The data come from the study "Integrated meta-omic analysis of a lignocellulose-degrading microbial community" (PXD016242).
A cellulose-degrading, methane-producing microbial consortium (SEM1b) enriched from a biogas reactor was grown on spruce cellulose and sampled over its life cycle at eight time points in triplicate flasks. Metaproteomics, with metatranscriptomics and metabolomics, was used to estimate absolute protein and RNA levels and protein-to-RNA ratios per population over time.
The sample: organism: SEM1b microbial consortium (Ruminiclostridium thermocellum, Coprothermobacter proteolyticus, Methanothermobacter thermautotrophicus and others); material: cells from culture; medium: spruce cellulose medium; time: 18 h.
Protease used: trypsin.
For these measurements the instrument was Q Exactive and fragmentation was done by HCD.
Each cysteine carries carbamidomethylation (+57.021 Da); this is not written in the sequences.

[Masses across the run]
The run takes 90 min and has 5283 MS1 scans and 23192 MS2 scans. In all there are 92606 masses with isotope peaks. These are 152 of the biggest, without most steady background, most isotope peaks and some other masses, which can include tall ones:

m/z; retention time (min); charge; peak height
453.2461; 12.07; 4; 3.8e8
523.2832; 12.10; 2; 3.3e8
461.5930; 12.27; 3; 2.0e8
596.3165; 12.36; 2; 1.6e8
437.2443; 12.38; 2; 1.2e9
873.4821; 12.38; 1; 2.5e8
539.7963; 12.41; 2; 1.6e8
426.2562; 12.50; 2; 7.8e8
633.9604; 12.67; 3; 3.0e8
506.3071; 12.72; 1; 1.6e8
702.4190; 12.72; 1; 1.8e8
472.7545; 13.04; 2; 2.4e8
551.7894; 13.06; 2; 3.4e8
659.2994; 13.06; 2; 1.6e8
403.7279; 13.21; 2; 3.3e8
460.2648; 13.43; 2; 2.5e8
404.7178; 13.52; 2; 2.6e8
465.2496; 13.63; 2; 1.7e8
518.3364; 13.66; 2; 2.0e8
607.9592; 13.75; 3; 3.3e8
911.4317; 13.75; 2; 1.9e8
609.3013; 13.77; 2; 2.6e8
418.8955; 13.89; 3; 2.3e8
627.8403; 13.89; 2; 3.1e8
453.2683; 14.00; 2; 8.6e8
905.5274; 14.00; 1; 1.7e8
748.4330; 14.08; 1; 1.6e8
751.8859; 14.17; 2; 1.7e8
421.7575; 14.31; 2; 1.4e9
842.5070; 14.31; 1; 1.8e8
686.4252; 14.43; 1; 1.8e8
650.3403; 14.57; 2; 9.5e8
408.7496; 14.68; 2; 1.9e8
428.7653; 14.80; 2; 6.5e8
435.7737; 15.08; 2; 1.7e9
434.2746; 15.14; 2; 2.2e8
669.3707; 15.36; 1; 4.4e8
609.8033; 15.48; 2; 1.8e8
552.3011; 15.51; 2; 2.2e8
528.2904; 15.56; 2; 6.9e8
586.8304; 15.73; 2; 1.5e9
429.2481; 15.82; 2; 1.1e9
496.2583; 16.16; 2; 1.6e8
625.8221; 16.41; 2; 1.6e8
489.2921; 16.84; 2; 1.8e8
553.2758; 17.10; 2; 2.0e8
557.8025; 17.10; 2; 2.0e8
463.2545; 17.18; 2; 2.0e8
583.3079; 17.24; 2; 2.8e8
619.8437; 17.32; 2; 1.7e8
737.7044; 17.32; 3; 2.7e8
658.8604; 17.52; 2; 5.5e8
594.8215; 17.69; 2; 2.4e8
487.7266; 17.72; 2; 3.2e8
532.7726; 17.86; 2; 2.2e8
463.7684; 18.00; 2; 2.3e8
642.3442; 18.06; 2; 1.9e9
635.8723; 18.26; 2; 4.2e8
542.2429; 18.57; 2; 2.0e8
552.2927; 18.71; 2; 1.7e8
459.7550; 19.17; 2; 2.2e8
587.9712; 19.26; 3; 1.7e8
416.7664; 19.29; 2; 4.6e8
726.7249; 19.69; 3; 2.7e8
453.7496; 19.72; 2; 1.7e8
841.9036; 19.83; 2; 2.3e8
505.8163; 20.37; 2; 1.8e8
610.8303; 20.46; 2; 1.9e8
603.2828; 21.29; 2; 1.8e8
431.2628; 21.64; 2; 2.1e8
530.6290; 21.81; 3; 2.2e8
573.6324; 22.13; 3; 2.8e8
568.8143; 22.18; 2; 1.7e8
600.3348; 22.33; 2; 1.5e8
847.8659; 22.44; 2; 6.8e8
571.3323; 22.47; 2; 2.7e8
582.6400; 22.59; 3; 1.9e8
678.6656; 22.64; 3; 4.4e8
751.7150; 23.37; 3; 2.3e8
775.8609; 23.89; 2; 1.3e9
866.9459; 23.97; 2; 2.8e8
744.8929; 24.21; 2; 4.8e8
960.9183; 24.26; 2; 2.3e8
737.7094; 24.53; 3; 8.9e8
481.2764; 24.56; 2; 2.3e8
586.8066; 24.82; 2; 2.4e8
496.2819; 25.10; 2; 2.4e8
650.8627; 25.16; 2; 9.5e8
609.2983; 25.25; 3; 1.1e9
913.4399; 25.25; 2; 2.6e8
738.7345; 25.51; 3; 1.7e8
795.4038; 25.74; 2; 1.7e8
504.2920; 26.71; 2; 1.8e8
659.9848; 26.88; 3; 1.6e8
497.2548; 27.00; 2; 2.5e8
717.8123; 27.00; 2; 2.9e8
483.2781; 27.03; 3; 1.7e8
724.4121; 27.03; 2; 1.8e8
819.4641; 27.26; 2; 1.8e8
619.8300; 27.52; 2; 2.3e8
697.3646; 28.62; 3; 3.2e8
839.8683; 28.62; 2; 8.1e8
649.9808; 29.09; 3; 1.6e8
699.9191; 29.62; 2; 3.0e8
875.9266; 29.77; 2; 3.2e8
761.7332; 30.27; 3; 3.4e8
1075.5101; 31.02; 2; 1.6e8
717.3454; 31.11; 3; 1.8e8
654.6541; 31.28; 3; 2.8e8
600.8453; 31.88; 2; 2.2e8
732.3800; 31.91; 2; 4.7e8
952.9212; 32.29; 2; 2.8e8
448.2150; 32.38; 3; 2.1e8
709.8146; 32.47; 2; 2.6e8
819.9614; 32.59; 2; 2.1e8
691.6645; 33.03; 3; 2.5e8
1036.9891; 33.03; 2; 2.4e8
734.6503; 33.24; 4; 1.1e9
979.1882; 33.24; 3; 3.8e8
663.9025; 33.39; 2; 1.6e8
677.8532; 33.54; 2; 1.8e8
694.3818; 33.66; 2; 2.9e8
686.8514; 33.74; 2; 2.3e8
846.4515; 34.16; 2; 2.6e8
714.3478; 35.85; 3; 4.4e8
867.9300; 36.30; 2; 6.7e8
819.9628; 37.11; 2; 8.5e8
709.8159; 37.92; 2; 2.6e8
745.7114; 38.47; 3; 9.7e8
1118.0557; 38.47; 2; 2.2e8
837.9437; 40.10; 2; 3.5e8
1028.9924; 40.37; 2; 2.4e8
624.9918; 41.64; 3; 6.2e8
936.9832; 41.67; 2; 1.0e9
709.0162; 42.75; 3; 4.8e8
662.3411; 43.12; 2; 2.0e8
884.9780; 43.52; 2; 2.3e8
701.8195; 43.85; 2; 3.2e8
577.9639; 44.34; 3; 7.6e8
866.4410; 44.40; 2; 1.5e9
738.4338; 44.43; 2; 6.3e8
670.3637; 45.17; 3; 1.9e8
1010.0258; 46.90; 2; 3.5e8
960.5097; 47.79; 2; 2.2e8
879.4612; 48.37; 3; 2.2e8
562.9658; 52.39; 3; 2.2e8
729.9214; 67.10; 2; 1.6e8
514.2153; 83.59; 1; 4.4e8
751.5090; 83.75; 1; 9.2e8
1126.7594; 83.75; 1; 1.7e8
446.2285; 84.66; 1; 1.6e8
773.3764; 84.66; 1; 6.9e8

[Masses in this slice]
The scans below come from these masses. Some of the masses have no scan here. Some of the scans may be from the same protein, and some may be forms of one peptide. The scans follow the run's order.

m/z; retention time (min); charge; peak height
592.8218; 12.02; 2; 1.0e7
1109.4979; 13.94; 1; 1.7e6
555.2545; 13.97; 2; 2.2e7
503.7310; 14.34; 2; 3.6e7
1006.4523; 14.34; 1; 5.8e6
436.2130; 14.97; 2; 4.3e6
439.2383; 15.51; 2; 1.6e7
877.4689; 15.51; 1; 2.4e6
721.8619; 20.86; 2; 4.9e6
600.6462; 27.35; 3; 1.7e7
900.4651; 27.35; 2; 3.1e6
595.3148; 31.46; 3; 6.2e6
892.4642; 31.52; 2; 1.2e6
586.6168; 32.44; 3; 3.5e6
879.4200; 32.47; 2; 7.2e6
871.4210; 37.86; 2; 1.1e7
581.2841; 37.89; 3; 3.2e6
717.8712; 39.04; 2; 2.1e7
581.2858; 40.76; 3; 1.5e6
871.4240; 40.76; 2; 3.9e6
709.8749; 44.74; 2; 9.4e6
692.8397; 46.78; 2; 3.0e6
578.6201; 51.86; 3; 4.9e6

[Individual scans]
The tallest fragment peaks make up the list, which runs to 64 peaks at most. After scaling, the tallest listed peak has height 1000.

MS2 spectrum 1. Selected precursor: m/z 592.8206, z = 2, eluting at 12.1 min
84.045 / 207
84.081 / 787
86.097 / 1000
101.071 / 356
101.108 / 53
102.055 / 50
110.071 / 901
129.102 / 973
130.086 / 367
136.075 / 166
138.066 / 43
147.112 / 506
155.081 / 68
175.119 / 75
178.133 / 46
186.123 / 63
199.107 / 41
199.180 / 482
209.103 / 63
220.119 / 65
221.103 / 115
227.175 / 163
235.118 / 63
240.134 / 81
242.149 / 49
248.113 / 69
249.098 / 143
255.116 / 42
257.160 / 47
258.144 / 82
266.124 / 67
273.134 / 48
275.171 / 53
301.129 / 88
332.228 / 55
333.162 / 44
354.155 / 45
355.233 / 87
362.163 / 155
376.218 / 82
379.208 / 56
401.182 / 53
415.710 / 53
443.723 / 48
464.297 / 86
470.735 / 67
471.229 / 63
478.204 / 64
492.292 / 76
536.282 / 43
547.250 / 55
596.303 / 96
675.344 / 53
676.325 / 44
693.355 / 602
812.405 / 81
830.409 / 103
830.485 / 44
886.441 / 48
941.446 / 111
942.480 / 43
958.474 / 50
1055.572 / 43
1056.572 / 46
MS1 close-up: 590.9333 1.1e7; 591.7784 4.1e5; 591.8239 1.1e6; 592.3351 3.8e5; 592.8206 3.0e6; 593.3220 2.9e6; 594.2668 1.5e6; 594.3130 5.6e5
Fragment ions:
ion	m/z
y1 +K	147.11
y2 +Q	275.17
y3 +T	376.22
y5 +GY	596.30
y6 +P	693.36
y7 +H	830.41
y7++	415.71
y8 +Q	958.47
y9++ +I	536.28
b2 +II	227.18
b3 +Q	355.23
b4 +H	492.29
y1-H2O	129.10
y1-NH3	130.09
y2-H2O	257.16
y2-NH3	258.14
y6-H2O	675.34
y6-NH3	676.33
y7-H2O	812.41
y8-NH3	941.45
y8-H2O++	470.74
y8-NH3++	471.23
a2	199.18
a4	464.30
internal-PG	155.08
internal-HP	235.12
internal-IQ	242.15
internal-QH	266.12
internal-IQH	379.21
internal-PGYTQ	547.25
Q-NH3 immonium	84.05
K-NH3 immonium	84.08
L/I immonium	86.10
Q immonium	101.07
K immonium	101.11
H immonium	110.07
Y immonium	136.08
Hits:
1) IIQHPGYTQK	0.90

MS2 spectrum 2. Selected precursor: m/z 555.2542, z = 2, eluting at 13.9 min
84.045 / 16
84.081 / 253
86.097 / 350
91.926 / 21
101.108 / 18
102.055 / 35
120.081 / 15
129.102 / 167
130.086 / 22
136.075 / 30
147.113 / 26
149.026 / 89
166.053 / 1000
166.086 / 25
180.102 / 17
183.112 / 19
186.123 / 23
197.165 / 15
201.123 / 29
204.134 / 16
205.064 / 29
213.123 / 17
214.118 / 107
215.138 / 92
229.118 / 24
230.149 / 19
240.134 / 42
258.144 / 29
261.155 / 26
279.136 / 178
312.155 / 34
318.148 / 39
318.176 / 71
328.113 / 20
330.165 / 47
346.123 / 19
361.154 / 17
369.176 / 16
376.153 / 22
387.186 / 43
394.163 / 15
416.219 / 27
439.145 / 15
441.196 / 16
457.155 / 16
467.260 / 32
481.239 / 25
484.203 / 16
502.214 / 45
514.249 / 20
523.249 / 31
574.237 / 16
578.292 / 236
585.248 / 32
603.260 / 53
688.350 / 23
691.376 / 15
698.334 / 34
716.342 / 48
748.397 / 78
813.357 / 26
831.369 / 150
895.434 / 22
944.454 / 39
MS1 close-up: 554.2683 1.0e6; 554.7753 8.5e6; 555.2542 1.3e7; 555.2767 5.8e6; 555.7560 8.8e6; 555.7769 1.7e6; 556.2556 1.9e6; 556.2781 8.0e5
Fragment ions:
ion	m/z
y1 +M[Oxidation]	166.05
y2 +L	279.14
y3 +D	394.16
b2 +KE	258.14
b3 +E	387.19
b4 +D	502.21
b5 +T	603.26
b6 +I	716.34
b7 +D	831.37
b8 +L	944.45
y2-CH4SO	215.14
y3-CH4SO	330.17
y3-H2O	376.15
b2-H2O	240.13
b3-H2O	369.18
b4-H2O	484.20
b5-H2O	585.25
b6-H2O	698.33
b7-H2O	813.36
a1	101.11
a2	230.15
a6	688.35
internal-ID-CO	201.12
internal-ID	229.12
internal-EDT-H2O	328.11
internal-EDT	346.12
E-H2O immonium	84.05
K-NH3 immonium	84.08
L/I immonium	86.10
E immonium	102.06
Hits:
1) KEEDTIDLM[Oxidation]	0.99

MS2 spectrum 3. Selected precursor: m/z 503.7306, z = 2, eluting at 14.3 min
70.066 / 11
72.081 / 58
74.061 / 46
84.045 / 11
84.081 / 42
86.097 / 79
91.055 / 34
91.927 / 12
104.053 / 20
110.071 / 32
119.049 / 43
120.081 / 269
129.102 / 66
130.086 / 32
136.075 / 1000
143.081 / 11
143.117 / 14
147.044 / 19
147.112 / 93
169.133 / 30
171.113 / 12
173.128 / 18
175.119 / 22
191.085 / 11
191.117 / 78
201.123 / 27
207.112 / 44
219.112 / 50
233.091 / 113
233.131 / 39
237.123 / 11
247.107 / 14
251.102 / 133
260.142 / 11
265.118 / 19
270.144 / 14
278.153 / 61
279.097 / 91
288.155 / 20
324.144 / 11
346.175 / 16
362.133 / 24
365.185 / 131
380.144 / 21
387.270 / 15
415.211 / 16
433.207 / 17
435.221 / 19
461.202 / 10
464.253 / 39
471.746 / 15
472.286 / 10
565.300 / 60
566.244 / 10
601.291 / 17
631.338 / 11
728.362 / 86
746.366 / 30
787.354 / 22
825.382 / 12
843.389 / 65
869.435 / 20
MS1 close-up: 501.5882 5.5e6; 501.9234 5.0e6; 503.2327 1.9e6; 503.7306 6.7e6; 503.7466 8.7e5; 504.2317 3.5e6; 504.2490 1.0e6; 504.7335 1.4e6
Fragment ions:
ion	m/z
y1 +K	147.11
y2 +M	278.15
y3 +S	365.19
y4 +V	464.25
y5 +T	565.30
y6 +Y	728.36
y7 +D	843.39
b2 +YD	279.10
y1-H2O	129.10
y1-NH3	130.09
y2-H2O	260.14
y7-H2O	825.38
a2	251.10
internal-TV-CO	173.13
internal-TV	201.12
internal-YT-CO	237.12
internal-YT-H2O	247.11
internal-YT	265.12
internal-TVS-H2O	270.14
internal-TVS	288.16
internal-DYT-H2O	362.13
internal-DYT	380.14
V immonium	72.08
T immonium	74.06
K-NH3 immonium	84.08
M immonium	104.05
Y immonium	136.08
Hits:
1) YDYTVSMK	0.99

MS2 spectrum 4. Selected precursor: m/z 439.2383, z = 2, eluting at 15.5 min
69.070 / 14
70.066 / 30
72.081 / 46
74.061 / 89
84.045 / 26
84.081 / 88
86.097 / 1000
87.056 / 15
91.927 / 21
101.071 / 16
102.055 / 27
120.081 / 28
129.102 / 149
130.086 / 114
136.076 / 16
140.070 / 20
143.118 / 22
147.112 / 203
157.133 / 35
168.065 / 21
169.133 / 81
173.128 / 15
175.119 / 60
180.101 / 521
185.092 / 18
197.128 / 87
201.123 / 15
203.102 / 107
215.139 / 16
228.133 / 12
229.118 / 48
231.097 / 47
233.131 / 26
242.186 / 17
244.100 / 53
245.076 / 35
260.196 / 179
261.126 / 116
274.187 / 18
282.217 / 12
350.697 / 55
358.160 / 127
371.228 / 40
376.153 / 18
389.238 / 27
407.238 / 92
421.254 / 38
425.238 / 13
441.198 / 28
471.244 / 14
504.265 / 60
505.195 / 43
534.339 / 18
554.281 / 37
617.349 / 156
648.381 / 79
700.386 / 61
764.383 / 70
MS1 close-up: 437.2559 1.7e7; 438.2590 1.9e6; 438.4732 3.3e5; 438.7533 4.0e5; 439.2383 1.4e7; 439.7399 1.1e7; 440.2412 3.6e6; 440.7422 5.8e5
Fragment ions:
ion	m/z
y1 +K	147.11
y2 +I	260.20
y3 +E	389.24
y4 +D	504.27
y5 +I	617.35
y6 +M[Oxidation]	764.38
b2 +LM[Oxidation]	261.13
y1-H2O	129.10
y1-NH3	130.09
y2-H2O	242.19
y3-H2O	371.23
y6-CH4SO	700.39
b2-CH4SO	197.13
b4-CH4SO	425.24
b5-CH4SO	554.28
a2	233.13
p-CH4SO++	407.24
internal-ID-CO	201.12
internal-ID	229.12
internal-DE	245.08
internal-IDE	358.16
internal-M[Oxidation]ID	376.15
internal-IDEI	471.24
internal-M[Oxidation]IDE	505.20
E-H2O immonium	84.05
K-NH3 immonium	84.08
L/I immonium	86.10
E immonium	102.06
Hits:
1) LM[Oxidation]IDEIK	0.99

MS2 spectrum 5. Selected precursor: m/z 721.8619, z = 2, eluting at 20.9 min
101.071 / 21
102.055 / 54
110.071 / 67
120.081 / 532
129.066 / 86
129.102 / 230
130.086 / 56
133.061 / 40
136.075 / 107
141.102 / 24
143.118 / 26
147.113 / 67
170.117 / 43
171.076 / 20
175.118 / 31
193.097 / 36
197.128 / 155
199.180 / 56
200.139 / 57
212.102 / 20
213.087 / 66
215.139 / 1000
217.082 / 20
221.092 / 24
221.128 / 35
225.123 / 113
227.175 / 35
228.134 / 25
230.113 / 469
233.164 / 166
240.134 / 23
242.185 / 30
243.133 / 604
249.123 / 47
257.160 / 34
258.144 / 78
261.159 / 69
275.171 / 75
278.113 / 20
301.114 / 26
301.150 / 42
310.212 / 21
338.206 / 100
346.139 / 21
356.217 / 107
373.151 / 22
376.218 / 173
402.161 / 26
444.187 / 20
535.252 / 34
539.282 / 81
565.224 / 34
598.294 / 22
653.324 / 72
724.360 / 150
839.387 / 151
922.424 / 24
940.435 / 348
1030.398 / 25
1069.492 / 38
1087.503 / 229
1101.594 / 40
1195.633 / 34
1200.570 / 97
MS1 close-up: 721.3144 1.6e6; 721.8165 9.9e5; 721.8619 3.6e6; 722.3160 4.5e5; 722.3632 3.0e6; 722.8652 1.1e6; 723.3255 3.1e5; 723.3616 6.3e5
Fragment ions:
ion	m/z
y1 +K	147.11
y2 +Q	275.17
y3 +T	376.22
y4 +Y	539.28
y5 +N	653.32
y6 +A	724.36
y7 +D	839.39
y8 +T	940.44
y9 +F	1087.50
b2 +EI	243.13
b3 +L	356.22
y1-H2O	129.10
y1-NH3	130.09
y2-H2O	257.16
y2-NH3	258.14
y8-H2O	922.42
y9-H2O	1069.49
y9-H2O++	535.25
b2-H2O	225.12
b3-H2O	338.21
a1	102.06
a2	215.14
internal-IL-CO	199.18
internal-TQ-H2O	212.10
internal-TD	217.08
internal-FT-CO	221.13
internal-IL	227.18
internal-TQ	230.11
internal-LF-CO	233.16
internal-FT	249.12
internal-LF	261.16
internal-NY	278.11
internal-DAN	301.11
internal-TDAN	402.16
Q immonium	101.07
F immonium	120.08
Y immonium	136.08
Hits:
1) EILFTDANYTQK	0.99

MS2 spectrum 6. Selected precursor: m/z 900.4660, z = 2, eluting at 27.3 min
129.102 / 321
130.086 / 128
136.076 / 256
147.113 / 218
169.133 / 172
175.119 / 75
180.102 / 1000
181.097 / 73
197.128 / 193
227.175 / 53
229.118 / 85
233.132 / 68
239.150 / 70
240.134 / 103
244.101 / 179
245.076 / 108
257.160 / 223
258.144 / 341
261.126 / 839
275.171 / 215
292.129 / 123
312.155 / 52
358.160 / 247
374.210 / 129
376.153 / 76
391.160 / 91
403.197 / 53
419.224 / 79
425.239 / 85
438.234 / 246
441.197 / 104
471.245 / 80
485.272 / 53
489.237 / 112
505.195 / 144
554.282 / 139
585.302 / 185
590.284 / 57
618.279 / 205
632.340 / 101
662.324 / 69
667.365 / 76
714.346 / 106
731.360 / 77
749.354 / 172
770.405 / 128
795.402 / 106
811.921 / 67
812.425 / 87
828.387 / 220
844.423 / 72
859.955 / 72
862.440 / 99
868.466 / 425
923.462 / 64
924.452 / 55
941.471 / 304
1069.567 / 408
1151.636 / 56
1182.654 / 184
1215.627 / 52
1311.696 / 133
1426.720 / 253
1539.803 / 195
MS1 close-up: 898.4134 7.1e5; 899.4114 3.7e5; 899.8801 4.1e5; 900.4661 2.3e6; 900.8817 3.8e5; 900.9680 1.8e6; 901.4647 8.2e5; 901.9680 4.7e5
Compared with scan 4, this peptide measures about 922.46 Da heavier. The peaks in common include scan 4's b2 and y1. Moved by the same mass: that scan's y2 to 1182.65 (y9 here), y3 to 1311.70 (y10 here), y4 to 1426.72 (y11 here), y5 to 1539.80 (y12 here).
Fragment ions:
ion	m/z
y1 +K	147.11
y2 +Q	275.17
y3 +Y	438.23
y4 +F	585.30
y5 +E	714.35
y6 +N	828.39
y7 +L	941.47
y8 +K	1069.57
y9 +I	1182.65
y10 +E	1311.70
y11 +D	1426.72
y12 +I	1539.80
y12++	770.41
b2 +LM[Oxidation]	261.13
b3 +I	374.21
b4 +D	489.24
b5 +E	618.28
b6 +I	731.36
b10	1215.63
y1-H2O	129.10
y1-NH3	130.09
y2-H2O	257.16
y2-NH3	258.14
y7-H2O	923.46
y7-NH3	924.45
b2-CH4SO	197.13
b4-CH4SO	425.24
b5-CH4SO	554.28
b6-CH4SO	667.37
b10-CH4SO	1151.64
a2	233.13
a5	590.28
p-CH4SO++	868.47
internal-ID	229.12
internal-DE	245.08
internal-YQ	292.13
internal-IDE	358.16
internal-M[Oxidation]ID	376.15
internal-NEF	391.16
internal-IDEI	471.25
internal-KLNE	485.27
internal-M[Oxidation]IDE	505.20
Y immonium	136.08
Hits:
1) LM[Oxidation]IDEIKLNEFYQK	0.99

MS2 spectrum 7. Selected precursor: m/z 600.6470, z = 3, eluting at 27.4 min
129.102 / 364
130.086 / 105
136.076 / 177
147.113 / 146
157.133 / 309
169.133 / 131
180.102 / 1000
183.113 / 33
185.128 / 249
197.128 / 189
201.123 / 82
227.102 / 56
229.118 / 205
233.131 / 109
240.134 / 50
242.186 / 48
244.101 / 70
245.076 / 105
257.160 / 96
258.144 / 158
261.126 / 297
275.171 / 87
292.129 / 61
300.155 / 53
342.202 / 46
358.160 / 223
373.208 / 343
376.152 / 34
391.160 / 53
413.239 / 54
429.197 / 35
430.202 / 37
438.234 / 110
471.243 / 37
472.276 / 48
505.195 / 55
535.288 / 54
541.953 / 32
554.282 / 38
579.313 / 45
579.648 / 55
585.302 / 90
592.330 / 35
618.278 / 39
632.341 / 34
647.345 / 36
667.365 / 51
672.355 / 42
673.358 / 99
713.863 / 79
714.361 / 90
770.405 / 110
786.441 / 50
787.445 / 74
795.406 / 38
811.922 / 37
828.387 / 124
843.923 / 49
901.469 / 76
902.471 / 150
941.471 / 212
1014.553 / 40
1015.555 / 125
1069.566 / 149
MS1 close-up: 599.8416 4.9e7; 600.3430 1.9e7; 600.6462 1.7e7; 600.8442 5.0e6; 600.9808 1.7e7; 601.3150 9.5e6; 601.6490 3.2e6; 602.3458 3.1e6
The same neutral mass as scan 6, in a different charge state and at about the same time. Shared peaks include scan 6's y1, y2, y3, y4, y6, y7, y8 and y12++.
Fragment ions:
ion	m/z
y1 +K	147.11
y2 +Q	275.17
y3 +Y	438.23
y4 +F	585.30
y6 +NE	828.39
y7 +L	941.47
y7++	471.24
y8 +K	1069.57
y8++	535.29
y11++ +DEI	713.86
y12++ +I	770.41
y13++ +M[Oxidation]	843.92
b2 +LM[Oxidation]	261.13
b5 +IDE	618.28
y1-H2O	129.10
y1-NH3	130.09
y2-H2O	257.16
y2-NH3	258.14
y10-H2O++	647.35
y13-CH4SO++	811.92
b2-CH4SO	197.13
b5-CH4SO	554.28
b6-CH4SO	667.37
a2	233.13
p-CH4SO+++	579.31
internal-IDE	358.16
internal-M[Oxidation]ID	376.15
internal-NEF	391.16
internal-M[Oxidation]IDE	505.20
Y immonium	136.08
p-CH4SO+++ isotope	579.65
y11++ isotope	714.36
Hits:
1) LM[Oxidation]IDEIKLNEFYQK	0.99
Likely interfering peptide: ALLDLAEVPEK (2+, m/z 599.34): b2 185.13, y3 373.21, b4 413.24, y4 472.28, y6 672.36

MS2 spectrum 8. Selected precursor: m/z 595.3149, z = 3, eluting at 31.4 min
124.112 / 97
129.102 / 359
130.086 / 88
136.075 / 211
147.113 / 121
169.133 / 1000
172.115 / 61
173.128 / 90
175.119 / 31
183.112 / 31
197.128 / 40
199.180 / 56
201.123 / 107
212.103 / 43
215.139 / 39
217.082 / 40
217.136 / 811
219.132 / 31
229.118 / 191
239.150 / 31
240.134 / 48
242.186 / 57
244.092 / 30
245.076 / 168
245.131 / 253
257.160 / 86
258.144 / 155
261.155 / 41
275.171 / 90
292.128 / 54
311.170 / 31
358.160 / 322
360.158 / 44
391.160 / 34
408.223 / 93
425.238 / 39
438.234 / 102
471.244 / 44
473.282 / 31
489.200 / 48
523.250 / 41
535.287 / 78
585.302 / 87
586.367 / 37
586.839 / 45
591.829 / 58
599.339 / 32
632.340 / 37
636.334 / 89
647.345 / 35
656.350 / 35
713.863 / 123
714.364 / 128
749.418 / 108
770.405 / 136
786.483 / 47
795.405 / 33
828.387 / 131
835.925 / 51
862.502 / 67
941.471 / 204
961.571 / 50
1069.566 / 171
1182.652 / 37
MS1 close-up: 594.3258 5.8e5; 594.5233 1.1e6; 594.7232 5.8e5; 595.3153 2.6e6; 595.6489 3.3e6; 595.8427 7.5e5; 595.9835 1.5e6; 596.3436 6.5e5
Relative to scan 6, this peptide measures about 15.99 Da lighter. The peaks in common include that scan's y2, y3, y4, y6, y7, y8, y9 and y12++. Shifted by that mass: scan 6's b2 to 245.13.
Fragment ions:
ion	m/z
y1 +K	147.11
y2 +Q	275.17
y3 +Y	438.23
y4 +F	585.30
y6 +NE	828.39
y7 +L	941.47
y7++	471.24
y8 +K	1069.57
y8++	535.29
y9 +I	1182.65
y9++	591.83
y10++ +E	656.35
y11++ +D	713.86
y12++ +I	770.41
y13++ +M	835.93
b2 +LM	245.13
y1-H2O	129.10
y1-NH3	130.09
y2-H2O	257.16
y2-NH3	258.14
y10-H2O++	647.35
a2	217.14
internal-ID-CO	201.12
internal-DE-CO	217.08
internal-ID	229.12
internal-IK	242.19
internal-NE	244.09
internal-DE	245.08
internal-YQ	292.13
internal-IDE	358.16
internal-MID	360.16
internal-NEF	391.16
internal-MIDE	489.20
Y immonium	136.08
y11++ isotope	714.36
Hits:
1) LMIDEIKLNEFYQK	0.99

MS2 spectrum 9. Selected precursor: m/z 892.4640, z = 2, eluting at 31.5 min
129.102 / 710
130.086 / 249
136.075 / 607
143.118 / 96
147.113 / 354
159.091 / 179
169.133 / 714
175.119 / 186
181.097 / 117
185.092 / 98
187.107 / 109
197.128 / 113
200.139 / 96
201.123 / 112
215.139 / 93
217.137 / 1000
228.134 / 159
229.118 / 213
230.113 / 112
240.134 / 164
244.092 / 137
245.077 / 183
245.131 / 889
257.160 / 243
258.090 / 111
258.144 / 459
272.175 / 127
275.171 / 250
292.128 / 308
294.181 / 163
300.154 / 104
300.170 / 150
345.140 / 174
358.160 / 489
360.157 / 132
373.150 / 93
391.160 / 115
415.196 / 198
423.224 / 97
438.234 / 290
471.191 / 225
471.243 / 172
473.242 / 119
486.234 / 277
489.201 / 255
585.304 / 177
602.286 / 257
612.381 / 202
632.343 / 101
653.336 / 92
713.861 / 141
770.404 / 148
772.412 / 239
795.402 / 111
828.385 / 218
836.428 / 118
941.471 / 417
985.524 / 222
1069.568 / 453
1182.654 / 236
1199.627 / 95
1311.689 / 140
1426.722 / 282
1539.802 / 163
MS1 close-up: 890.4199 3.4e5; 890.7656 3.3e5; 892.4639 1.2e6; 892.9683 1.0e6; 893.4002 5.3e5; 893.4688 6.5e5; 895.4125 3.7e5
The same neutral mass as scan 8, in a different charge state and at about the same time. Recurring here: scan 8's y4, y6, y7, y7++, y8, y9, y11++ and y12++.
Fragment ions:
ion	m/z
y1 +K	147.11
y2 +Q	275.17
y3 +Y	438.23
y4 +F	585.30
y6 +NE	828.39
y7 +L	941.47
y7++	471.24
y8 +K	1069.57
y9 +I	1182.65
y10 +E	1311.69
y11 +D	1426.72
y11++	713.86
y12 +I	1539.80
y12++	770.40
b2 +LM	245.13
b4 +ID	473.24
b5 +E	602.29
b10	1199.63
y1-H2O	129.10
y1-NH3	130.09
y2-H2O	257.16
y2-NH3	258.14
a2	217.14
internal-LN-CO	200.14
internal-ID-CO	201.12
internal-LN	228.13
internal-ID	229.12
internal-NE	244.09
internal-DE	245.08
internal-YQ	292.13
internal-IDE	358.16
internal-MID	360.16
internal-NEF-H2O	373.15
internal-NEF	391.16
internal-MIDE	489.20
Y immonium	136.08
Hits:
1) LMIDEIKLNEFYQK	0.90

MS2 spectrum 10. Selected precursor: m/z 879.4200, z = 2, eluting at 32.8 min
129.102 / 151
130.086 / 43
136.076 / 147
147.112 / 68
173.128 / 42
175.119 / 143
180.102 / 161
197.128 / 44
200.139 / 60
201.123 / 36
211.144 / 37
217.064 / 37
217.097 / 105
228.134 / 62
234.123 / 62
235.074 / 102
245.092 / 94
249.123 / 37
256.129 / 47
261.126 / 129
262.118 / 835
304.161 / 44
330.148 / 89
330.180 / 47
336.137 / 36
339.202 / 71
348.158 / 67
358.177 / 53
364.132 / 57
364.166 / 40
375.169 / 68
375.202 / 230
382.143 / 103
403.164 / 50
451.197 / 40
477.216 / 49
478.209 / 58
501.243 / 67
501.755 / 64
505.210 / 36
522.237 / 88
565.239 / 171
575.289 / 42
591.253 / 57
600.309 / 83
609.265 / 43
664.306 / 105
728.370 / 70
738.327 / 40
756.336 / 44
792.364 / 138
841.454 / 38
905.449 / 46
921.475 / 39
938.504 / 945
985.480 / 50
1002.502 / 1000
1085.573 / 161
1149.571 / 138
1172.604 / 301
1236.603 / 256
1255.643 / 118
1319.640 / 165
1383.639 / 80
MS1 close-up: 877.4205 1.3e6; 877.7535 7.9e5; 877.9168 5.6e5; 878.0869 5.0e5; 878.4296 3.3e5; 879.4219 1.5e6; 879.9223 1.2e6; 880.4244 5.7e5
Fragment ions:
ion	m/z
y1 +R	175.12
y2 +E	304.16
y3 +M[Oxidation]	451.20
y4 +N	565.24
y5 +V	664.31
y6 +Q	792.36
y7 +L	905.45
y8 +P	1002.50
y8++	501.76
y9 +F	1149.57
y9++	575.29
y10 +S	1236.60
y11 +M[Oxidation]	1383.64
b2 +FN	262.12
b3 +I	375.20
b4 +M[Oxidation]	522.24
b5 +S	609.27
b6 +F	756.34
y4-CH4SO	501.24
y5-CH4SO	600.31
y6-CH4SO	728.37
y7-CH4SO	841.45
y8-CH4SO	938.50
y8-NH3	985.48
y9-CH4SO	1085.57
y10-CH4SO	1172.60
y11-CH4SO	1319.64
b2-NH3	245.09
b3-NH3	358.18
b4-NH3	505.21
b5-H2O	591.25
b6-H2O	738.33
a2	234.12
internal-NI-CO	200.14
internal-PL	211.14
internal-M[Oxidation]S-H2O	217.06
internal-NI	228.13
internal-M[Oxidation]S	235.07
internal-IM[Oxidation]	261.13
internal-IM[Oxidation]S-H2O	330.15
internal-PLQ	339.20
internal-IM[Oxidation]S	348.16
internal-M[Oxidation]SF-H2O	364.13
internal-NIM[Oxidation]	375.17
internal-M[Oxidation]SF	382.14
Hits:
1) FNIM[Oxidation]SFPLQVNM[Oxidation]ER	0.99

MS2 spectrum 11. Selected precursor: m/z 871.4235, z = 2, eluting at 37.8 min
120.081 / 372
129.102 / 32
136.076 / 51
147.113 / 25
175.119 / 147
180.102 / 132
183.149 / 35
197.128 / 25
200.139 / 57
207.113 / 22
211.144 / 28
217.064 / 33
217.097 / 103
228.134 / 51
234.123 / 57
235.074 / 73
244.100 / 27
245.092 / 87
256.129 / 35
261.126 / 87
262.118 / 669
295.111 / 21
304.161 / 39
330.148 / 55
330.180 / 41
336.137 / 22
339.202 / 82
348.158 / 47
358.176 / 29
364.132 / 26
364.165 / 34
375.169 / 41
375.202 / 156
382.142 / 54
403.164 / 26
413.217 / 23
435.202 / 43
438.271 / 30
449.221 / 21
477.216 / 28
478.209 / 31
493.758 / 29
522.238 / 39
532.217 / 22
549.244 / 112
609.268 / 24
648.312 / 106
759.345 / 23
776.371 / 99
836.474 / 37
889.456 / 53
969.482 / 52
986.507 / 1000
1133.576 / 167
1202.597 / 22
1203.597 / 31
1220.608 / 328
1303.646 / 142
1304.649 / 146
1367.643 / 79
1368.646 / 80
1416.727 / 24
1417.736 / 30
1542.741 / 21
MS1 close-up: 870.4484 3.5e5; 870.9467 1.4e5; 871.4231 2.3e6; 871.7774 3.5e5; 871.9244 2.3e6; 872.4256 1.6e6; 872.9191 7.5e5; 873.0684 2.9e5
Compared with scan 10, the neutral mass is about 15.99 Da lighter. The peaks in common include scan 10's b2, b3, b4, b5, y1 and y2. Moved by the same mass: scan 10's y3 to 435.20, y4 to 549.24, y5 to 648.31, y6 to 776.37, y7 to 889.46.
Fragment ions:
ion	m/z
y1 +R	175.12
y2 +E	304.16
y3 +M	435.20
y4 +N	549.24
y5 +V	648.31
y6 +Q	776.37
y7 +L	889.46
y8 +P	986.51
y8++	493.76
y9 +F	1133.58
y10 +S	1220.61
y11 +M[Oxidation]	1367.64
b2 +FN	262.12
b3 +I	375.20
b4 +M[Oxidation]	522.24
b5 +S	609.27
y4-NH3	532.22
y6-NH3	759.35
y8-NH3	969.48
y10-H2O	1202.60
y11-CH4SO	1303.65
y12-CH4SO	1416.73
b2-NH3	245.09
b3-NH3	358.18
a2	234.12
internal-PL-CO	183.15
internal-NI-CO	200.14
internal-PL	211.14
internal-M[Oxidation]S-H2O	217.06
internal-NI	228.13
internal-M[Oxidation]S	235.07
internal-IM[Oxidation]	261.13
internal-IM[Oxidation]S-H2O	330.15
internal-PLQ	339.20
internal-IM[Oxidation]S	348.16
internal-M[Oxidation]SF-H2O	364.13
internal-NIM[Oxidation]	375.17
internal-M[Oxidation]SF	382.14
internal-PLQV	438.27
F immonium	120.08
y10-H2O isotope	1203.60
y11-CH4SO isotope	1304.65
y11 isotope	1368.65
y12-CH4SO isotope	1417.74
Hits:
1) FNIM[Oxidation]SFPLQVNMER	0.99

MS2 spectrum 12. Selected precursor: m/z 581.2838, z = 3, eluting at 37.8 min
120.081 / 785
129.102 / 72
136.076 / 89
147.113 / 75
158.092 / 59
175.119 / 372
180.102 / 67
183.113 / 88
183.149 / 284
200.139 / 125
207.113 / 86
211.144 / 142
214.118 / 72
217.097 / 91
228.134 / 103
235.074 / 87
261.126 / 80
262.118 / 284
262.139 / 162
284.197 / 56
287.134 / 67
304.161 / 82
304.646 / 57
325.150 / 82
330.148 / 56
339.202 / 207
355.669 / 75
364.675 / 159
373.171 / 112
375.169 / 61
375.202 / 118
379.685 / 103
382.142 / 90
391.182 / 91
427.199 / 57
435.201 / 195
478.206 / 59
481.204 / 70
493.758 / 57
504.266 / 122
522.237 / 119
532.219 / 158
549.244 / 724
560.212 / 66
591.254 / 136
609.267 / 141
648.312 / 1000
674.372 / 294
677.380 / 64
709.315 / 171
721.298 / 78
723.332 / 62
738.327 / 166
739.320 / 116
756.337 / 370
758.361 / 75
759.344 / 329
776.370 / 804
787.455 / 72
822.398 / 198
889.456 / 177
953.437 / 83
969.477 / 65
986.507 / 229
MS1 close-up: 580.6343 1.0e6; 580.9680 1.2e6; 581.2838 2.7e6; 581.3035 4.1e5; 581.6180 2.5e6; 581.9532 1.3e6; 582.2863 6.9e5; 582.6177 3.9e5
Same neutral mass as scan 11, at another charge and at about the same time. The peaks in common include that scan's y2, y3, y4, y5, y6, y7, y8 and y8++.
Fragment ions:
ion	m/z
y1 +R	175.12
y2 +E	304.16
y3 +M	435.20
y4 +N	549.24
y5 +V	648.31
y6 +Q	776.37
y7 +L	889.46
y8 +P	986.51
y8++	493.76
b2 +FN	262.12
b3 +I	375.20
b4 +M[Oxidation]	522.24
b5 +S	609.27
b6 +F	756.34
y1-NH3	158.09
y2-NH3	287.13
y4-NH3	532.22
y6-H2O	758.36
y6-NH3	759.34
y6-H2O++	379.69
y8-NH3	969.48
b5-H2O	591.25
b6-H2O	738.33
internal-PL-CO	183.15
internal-NI-CO	200.14
internal-PL	211.14
internal-VN	214.12
internal-NI	228.13
internal-M[Oxidation]S	235.07
internal-IM[Oxidation]	261.13
internal-PLQ	339.20
internal-NIM[Oxidation]	375.17
internal-M[Oxidation]SF	382.14
F immonium	120.08
Hits:
1) FNIM[Oxidation]SFPLQVNMER	0.99
Likely interfering peptide: VDEHVELMIGLIEDK (3+, m/z 580.63): y1 147.11, y2 262.14, y3 391.18, b4 481.20, y4 504.27, y6 674.37, b6 709.32, y7 787.46, b7 822.40, b8 953.44

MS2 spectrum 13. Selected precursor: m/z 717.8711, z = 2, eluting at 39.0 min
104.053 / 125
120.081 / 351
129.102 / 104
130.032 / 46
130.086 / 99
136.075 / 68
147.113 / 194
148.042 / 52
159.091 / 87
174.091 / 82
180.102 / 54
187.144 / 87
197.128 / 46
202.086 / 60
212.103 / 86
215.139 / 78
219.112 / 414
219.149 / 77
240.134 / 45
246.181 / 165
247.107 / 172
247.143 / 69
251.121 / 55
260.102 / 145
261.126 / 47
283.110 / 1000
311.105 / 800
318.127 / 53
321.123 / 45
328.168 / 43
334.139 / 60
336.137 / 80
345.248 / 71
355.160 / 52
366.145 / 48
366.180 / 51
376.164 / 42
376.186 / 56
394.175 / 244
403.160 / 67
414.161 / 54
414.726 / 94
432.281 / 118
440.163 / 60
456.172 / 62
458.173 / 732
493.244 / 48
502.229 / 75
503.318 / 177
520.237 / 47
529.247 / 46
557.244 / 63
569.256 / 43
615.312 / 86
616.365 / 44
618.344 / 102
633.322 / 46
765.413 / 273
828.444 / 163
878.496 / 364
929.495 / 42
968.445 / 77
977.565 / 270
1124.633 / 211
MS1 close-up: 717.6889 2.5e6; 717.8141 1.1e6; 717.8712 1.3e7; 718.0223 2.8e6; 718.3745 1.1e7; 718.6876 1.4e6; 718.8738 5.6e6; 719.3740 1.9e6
Fragment ions:
ion	m/z
y1 +K	147.11
y2 +V	246.18
y3 +V	345.25
y4 +S	432.28
y5 +A	503.32
y6 +D	618.34
y7 +F	765.41
y8 +I	878.50
y9 +V	977.57
y10 +F	1124.63
b2 +M[Oxidation]Y	311.11
b3 +F	458.17
b4 +V	557.24
y1-H2O	129.10
y1-NH3	130.09
b2-CH4SO	247.11
b3-CH4SO	394.18
b3-H2O	440.16
b4-CH4SO	493.24
a2	283.11
a4	529.25
internal-FV-CO	219.15
internal-FV	247.14
internal-FDA	334.14
internal-IFD	376.19
M immonium	104.05
F immonium	120.08
Y immonium	136.08
Hits:
1) M[Oxidation]YFVIFDASVVK	0.99

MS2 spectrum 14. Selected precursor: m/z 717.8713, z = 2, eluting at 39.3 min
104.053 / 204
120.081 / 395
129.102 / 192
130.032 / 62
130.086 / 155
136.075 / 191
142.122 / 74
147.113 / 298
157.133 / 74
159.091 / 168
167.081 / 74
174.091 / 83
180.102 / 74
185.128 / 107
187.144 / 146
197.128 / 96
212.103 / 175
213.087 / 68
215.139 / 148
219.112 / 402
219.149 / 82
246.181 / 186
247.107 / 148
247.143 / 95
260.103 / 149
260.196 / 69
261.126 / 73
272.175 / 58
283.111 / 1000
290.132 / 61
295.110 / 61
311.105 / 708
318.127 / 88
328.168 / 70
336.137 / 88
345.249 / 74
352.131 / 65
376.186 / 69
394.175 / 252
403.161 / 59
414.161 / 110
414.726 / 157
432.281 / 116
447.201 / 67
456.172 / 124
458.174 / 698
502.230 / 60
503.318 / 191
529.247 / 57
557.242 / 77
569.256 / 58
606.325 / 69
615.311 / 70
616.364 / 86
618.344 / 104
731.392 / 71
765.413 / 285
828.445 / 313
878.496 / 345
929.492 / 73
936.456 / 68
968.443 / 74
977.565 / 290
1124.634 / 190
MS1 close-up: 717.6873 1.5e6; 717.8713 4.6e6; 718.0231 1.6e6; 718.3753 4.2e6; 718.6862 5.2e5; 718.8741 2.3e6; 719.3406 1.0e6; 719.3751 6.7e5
Same precursor as scan 13 and at about the same time. Recurring here: scan 13's y3, y4, y5, y6, y7, y8, y9 and y10.
Fragment ions:
ion	m/z
y1 +K	147.11
y2 +V	246.18
y3 +V	345.25
y4 +S	432.28
y5 +A	503.32
y6 +D	618.34
y7 +F	765.41
y8 +I	878.50
y9 +V	977.57
y10 +F	1124.63
b2 +M[Oxidation]Y	311.11
b3 +F	458.17
b4 +V	557.24
y1-H2O	129.10
y1-NH3	130.09
b2-CH4SO	247.11
b3-CH4SO	394.18
b5-CH4SO	606.33
a2	283.11
a4	529.25
internal-FV-CO	219.15
internal-FV	247.14
internal-IFD	376.19
M immonium	104.05
F immonium	120.08
Y immonium	136.08
Hits:
1) M[Oxidation]YFVIFDASVVK	0.99

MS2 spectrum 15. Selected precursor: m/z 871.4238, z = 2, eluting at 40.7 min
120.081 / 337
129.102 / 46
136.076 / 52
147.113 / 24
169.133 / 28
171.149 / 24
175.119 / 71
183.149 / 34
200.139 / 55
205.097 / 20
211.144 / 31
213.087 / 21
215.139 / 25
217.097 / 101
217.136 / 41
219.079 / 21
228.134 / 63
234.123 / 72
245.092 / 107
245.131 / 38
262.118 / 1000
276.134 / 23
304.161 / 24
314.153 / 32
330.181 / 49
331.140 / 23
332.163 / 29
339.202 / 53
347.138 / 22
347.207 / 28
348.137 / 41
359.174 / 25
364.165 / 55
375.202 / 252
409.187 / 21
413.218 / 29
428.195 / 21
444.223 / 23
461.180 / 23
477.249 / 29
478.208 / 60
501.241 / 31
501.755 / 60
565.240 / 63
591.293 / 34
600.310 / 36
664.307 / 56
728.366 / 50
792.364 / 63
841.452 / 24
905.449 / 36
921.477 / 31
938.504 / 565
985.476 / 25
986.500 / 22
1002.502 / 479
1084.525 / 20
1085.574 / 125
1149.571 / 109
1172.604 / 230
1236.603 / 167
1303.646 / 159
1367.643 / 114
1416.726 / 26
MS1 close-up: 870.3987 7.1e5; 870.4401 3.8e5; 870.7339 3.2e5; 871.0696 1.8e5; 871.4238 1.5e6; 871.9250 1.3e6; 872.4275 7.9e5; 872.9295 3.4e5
Same precursor as scan 11, but 3 min later. A modification may sit on another residue here, which would move the fragments between the two sites. Shared peaks include that scan's b2, b3, y1, y2 and y11.
Fragment ions:
ion	m/z
y1 +R	175.12
y2 +E	304.16
y4 +NM[Oxidation]	565.24
y5 +V	664.31
y6 +Q	792.36
y7 +L	905.45
y8 +P	1002.50
y8++	501.76
y9 +F	1149.57
y10 +S	1236.60
y11 +M	1367.64
b2 +FN	262.12
b3 +I	375.20
y4-CH4SO	501.24
y5-CH4SO	600.31
y6-CH4SO	728.37
y7-CH4SO	841.45
y7-H2O++	444.22
y8-CH4SO	938.50
y8-NH3	985.48
y9-CH4SO	1085.57
y10-CH4SO	1172.60
y11-CH4SO	1303.65
y12-CH4SO	1416.73
b2-NH3	245.09
a2	234.12
a3	347.21
internal-PL-CO	183.15
internal-NI-CO	200.14
internal-PL	211.14
internal-IM-CO	217.14
internal-MS	219.08
internal-NI	228.13
internal-IM	245.13
internal-IMS-H2O	314.15
internal-IMS	332.16
internal-PLQ	339.20
internal-NIM	359.17
F immonium	120.08
Hits:
1) FNIMSFPLQVNM[Oxidation]ER	0.99

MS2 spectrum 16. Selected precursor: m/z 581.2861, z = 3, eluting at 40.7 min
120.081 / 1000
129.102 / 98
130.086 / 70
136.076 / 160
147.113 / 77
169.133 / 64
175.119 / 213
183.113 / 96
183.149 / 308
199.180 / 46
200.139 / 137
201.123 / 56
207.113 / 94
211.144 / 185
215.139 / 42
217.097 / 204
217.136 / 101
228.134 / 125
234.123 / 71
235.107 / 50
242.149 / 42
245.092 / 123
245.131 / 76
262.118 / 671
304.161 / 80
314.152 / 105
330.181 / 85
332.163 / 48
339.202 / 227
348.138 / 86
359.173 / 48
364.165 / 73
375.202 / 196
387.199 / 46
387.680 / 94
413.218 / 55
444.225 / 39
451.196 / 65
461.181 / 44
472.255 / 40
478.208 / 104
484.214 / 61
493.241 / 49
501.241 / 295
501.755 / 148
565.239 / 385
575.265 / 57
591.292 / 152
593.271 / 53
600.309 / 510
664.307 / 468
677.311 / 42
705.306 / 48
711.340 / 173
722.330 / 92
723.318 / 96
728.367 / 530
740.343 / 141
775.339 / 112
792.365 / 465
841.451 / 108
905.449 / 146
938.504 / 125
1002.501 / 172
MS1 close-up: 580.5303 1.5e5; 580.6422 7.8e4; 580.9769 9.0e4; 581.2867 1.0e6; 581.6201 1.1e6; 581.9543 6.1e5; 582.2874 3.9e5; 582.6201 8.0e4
Same neutral mass as scan 15, at another charge and at about the same time. The peaks in common include scan 15's y1, y2, y4, y5, y6, y7, y8 and y8++.
Fragment ions:
ion	m/z
y1 +R	175.12
y2 +E	304.16
y3 +M[Oxidation]	451.20
y4 +N	565.24
y5 +V	664.31
y6 +Q	792.37
y7 +L	905.45
y8 +P	1002.50
y8++	501.76
b2 +FN	262.12
b3 +I	375.20
b5 +MS	593.27
b6 +F	740.34
y3-CH4SO	387.20
y3-H2O++	217.10
y4-CH4SO	501.24
y5-CH4SO	600.31
y6-CH4SO	728.37
y6-NH3	775.34
y6-H2O++	387.68
y7-CH4SO	841.45
y7-H2O++	444.23
y8-CH4SO	938.50
y8-NH3++	493.24
b2-NH3	245.09
b5-H2O	575.27
b6-H2O	722.33
b6-NH3	723.32
a2	234.12
internal-PL-CO	183.15
internal-NI-CO	200.14
internal-SF-CO	207.11
internal-PL	211.14
internal-IM-CO	217.14
internal-NI	228.13
internal-SF	235.11
internal-LQ	242.15
internal-IM	245.13
internal-IMS-H2O	314.15
internal-IMS	332.16
internal-PLQ	339.20
internal-NIM	359.17
F immonium	120.08
Hits:
1) FNIMSFPLQVNM[Oxidation]ER	0.99

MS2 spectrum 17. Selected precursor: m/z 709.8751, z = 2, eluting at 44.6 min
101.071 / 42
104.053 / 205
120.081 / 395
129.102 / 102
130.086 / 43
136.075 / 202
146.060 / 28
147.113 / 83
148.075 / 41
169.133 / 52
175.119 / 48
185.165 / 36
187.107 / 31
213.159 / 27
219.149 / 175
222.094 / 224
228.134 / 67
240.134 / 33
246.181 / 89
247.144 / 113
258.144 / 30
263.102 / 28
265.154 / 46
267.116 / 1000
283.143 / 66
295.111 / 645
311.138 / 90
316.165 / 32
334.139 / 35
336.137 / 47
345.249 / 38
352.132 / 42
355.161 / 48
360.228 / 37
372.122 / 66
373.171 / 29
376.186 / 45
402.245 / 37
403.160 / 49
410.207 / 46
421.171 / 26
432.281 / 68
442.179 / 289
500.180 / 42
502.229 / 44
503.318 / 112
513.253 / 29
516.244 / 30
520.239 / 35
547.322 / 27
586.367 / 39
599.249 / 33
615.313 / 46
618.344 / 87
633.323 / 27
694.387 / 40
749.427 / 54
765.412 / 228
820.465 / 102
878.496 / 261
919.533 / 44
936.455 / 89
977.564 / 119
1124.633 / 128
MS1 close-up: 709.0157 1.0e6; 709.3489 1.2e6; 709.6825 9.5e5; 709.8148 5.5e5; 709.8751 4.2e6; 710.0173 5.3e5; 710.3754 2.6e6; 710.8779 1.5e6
Compared with scan 13, the neutral mass is about 15.99 Da lighter. The peaks in common include scan 13's y3, y4, y5, y6, y7, y8, y9 and y10. Shifted by that mass: that scan's b2 to 295.11, b3 to 442.18.
Fragment ions:
ion	m/z
y1 +K	147.11
y2 +V	246.18
y3 +V	345.25
y4 +S	432.28
y5 +A	503.32
y6 +D	618.34
y7 +F	765.41
y8 +I	878.50
y9 +V	977.56
y10 +F	1124.63
b2 +MY	295.11
b3 +F	442.18
y1-H2O	129.10
y1-NH3	130.09
a2	267.12
internal-VI-CO	185.17
internal-SV	187.11
internal-VI	213.16
internal-FV-CO	219.15
internal-ASV-H2O	240.13
internal-FV	247.14
internal-ASV	258.14
internal-FD	263.10
internal-YF-CO	283.14
internal-YF	311.14
internal-FDA	334.14
internal-FVI	360.23
internal-DASV	373.17
internal-IFD	376.19
internal-YFV	410.21
internal-FDAS	421.17
M immonium	104.05
F immonium	120.08
Y immonium	136.08
Hits:
1) MYFVIFDASVVK	0.99

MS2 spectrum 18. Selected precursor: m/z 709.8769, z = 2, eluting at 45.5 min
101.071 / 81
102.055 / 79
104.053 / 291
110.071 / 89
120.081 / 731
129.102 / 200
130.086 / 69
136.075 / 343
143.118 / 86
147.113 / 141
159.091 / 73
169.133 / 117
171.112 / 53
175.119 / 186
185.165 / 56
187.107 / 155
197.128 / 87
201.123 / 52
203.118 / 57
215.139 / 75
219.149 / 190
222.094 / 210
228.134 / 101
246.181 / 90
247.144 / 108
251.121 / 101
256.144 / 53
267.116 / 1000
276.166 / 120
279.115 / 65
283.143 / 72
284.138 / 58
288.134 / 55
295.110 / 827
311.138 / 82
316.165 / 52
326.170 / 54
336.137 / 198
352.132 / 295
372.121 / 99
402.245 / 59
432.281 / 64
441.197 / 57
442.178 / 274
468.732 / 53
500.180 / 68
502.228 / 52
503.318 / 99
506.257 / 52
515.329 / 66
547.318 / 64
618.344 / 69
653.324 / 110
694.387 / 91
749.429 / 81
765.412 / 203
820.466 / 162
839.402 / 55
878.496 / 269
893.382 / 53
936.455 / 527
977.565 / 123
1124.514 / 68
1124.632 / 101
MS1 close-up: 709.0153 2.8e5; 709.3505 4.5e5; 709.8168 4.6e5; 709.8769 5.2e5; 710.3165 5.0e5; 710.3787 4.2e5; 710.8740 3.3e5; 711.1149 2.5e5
Same precursor as scan 17. The peaks in common include scan 17's y2, y4, y5, y6, y7, y8, y9 and y10.
Fragment ions:
ion	m/z
y1 +K	147.11
y2 +V	246.18
y4 +SV	432.28
y5 +A	503.32
y6 +D	618.34
y7 +F	765.41
y8 +I	878.50
y9 +V	977.57
y10 +F	1124.63
b2 +MY	295.11
b3 +F	442.18
y1-H2O	129.10
y1-NH3	130.09
a2	267.12
internal-SV	187.11
internal-FV-CO	219.15
internal-FV	247.14
internal-YF-CO	283.14
internal-YF	311.14
M immonium	104.05
F immonium	120.08
Y immonium	136.08
Hits:
1) MYFVIFDASVVK	0.90

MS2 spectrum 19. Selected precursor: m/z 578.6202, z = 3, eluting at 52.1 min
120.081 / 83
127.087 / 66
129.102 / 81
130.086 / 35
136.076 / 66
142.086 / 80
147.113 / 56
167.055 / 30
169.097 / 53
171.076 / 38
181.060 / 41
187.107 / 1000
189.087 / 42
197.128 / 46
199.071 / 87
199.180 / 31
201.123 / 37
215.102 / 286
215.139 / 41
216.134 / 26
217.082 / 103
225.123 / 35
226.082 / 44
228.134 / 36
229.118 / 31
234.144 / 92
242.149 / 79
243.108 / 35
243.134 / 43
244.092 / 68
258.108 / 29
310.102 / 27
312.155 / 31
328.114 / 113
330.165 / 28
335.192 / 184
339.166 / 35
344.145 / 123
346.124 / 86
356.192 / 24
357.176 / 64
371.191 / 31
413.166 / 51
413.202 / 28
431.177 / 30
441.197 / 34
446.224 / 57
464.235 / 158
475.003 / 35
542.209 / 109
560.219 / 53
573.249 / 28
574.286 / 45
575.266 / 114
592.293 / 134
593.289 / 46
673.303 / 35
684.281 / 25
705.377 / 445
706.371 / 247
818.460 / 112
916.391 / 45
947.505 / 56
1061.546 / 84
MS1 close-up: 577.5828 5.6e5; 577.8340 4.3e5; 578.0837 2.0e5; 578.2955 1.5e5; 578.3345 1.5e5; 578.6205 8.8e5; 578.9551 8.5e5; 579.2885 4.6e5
Fragment ions: no ion series assigned
Hits: not identified

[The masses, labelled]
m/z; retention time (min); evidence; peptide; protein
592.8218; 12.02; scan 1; IIQHPGYTQK; Lipoprotein (A3DEF1)
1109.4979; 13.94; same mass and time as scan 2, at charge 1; KEEDTIDLM[Oxidation]; Lipoprotein (A3DEF1)
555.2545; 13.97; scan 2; KEEDTIDLM[Oxidation]; Lipoprotein (A3DEF1)
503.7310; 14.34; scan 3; YDYTVSMK; Lipoprotein (A3DEF1)
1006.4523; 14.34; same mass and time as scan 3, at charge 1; YDYTVSMK; Lipoprotein (A3DEF1)
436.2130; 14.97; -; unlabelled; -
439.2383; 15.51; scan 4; LM[Oxidation]IDEIK; Lipoprotein (A3DEF1)
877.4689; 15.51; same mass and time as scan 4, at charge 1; LM[Oxidation]IDEIK; Lipoprotein (A3DEF1)
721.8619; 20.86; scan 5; EILFTDANYTQK; Lipoprotein (A3DEF1)
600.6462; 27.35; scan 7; LM[Oxidation]IDEIKLNEFYQK; Lipoprotein (A3DEF1)
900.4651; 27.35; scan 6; LM[Oxidation]IDEIKLNEFYQK; Lipoprotein (A3DEF1)
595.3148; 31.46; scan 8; LMIDEIKLNEFYQK; Lipoprotein (A3DEF1)
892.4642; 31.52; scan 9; LMIDEIKLNEFYQK; Lipoprotein (A3DEF1)
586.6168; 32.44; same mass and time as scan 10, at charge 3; FNIM[Oxidation]SFPLQVNM[Oxidation]ER; Lipoprotein (A3DEF1)
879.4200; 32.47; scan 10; FNIM[Oxidation]SFPLQVNM[Oxidation]ER; Lipoprotein (A3DEF1)
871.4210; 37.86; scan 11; FNIM[Oxidation]SFPLQVNMER; Lipoprotein (A3DEF1)
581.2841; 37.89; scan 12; FNIM[Oxidation]SFPLQVNMER; Lipoprotein (A3DEF1)
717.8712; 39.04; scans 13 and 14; M[Oxidation]YFVIFDASVVK; Lipoprotein (A3DEF1)
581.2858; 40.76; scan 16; FNIMSFPLQVNM[Oxidation]ER; Lipoprotein (A3DEF1)
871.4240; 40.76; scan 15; FNIMSFPLQVNM[Oxidation]ER; Lipoprotein (A3DEF1)
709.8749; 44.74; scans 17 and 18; MYFVIFDASVVK; Lipoprotein (A3DEF1)
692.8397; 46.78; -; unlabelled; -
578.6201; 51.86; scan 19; unlabelled; -

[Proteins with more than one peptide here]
- Scans 1, 2, 3, 4, 5, 6, 7, 8, 9, 10, 11, 12, 13, 14, 15, 16, 17 and 18: 8 peptides of Lipoprotein (Cthe_1098, A3DEF1, Acetivibrio thermocellus). These scans cover residues 308-333, 342-351, 354-365, 378-385, 391-404 and 421-429 of its 429 residues.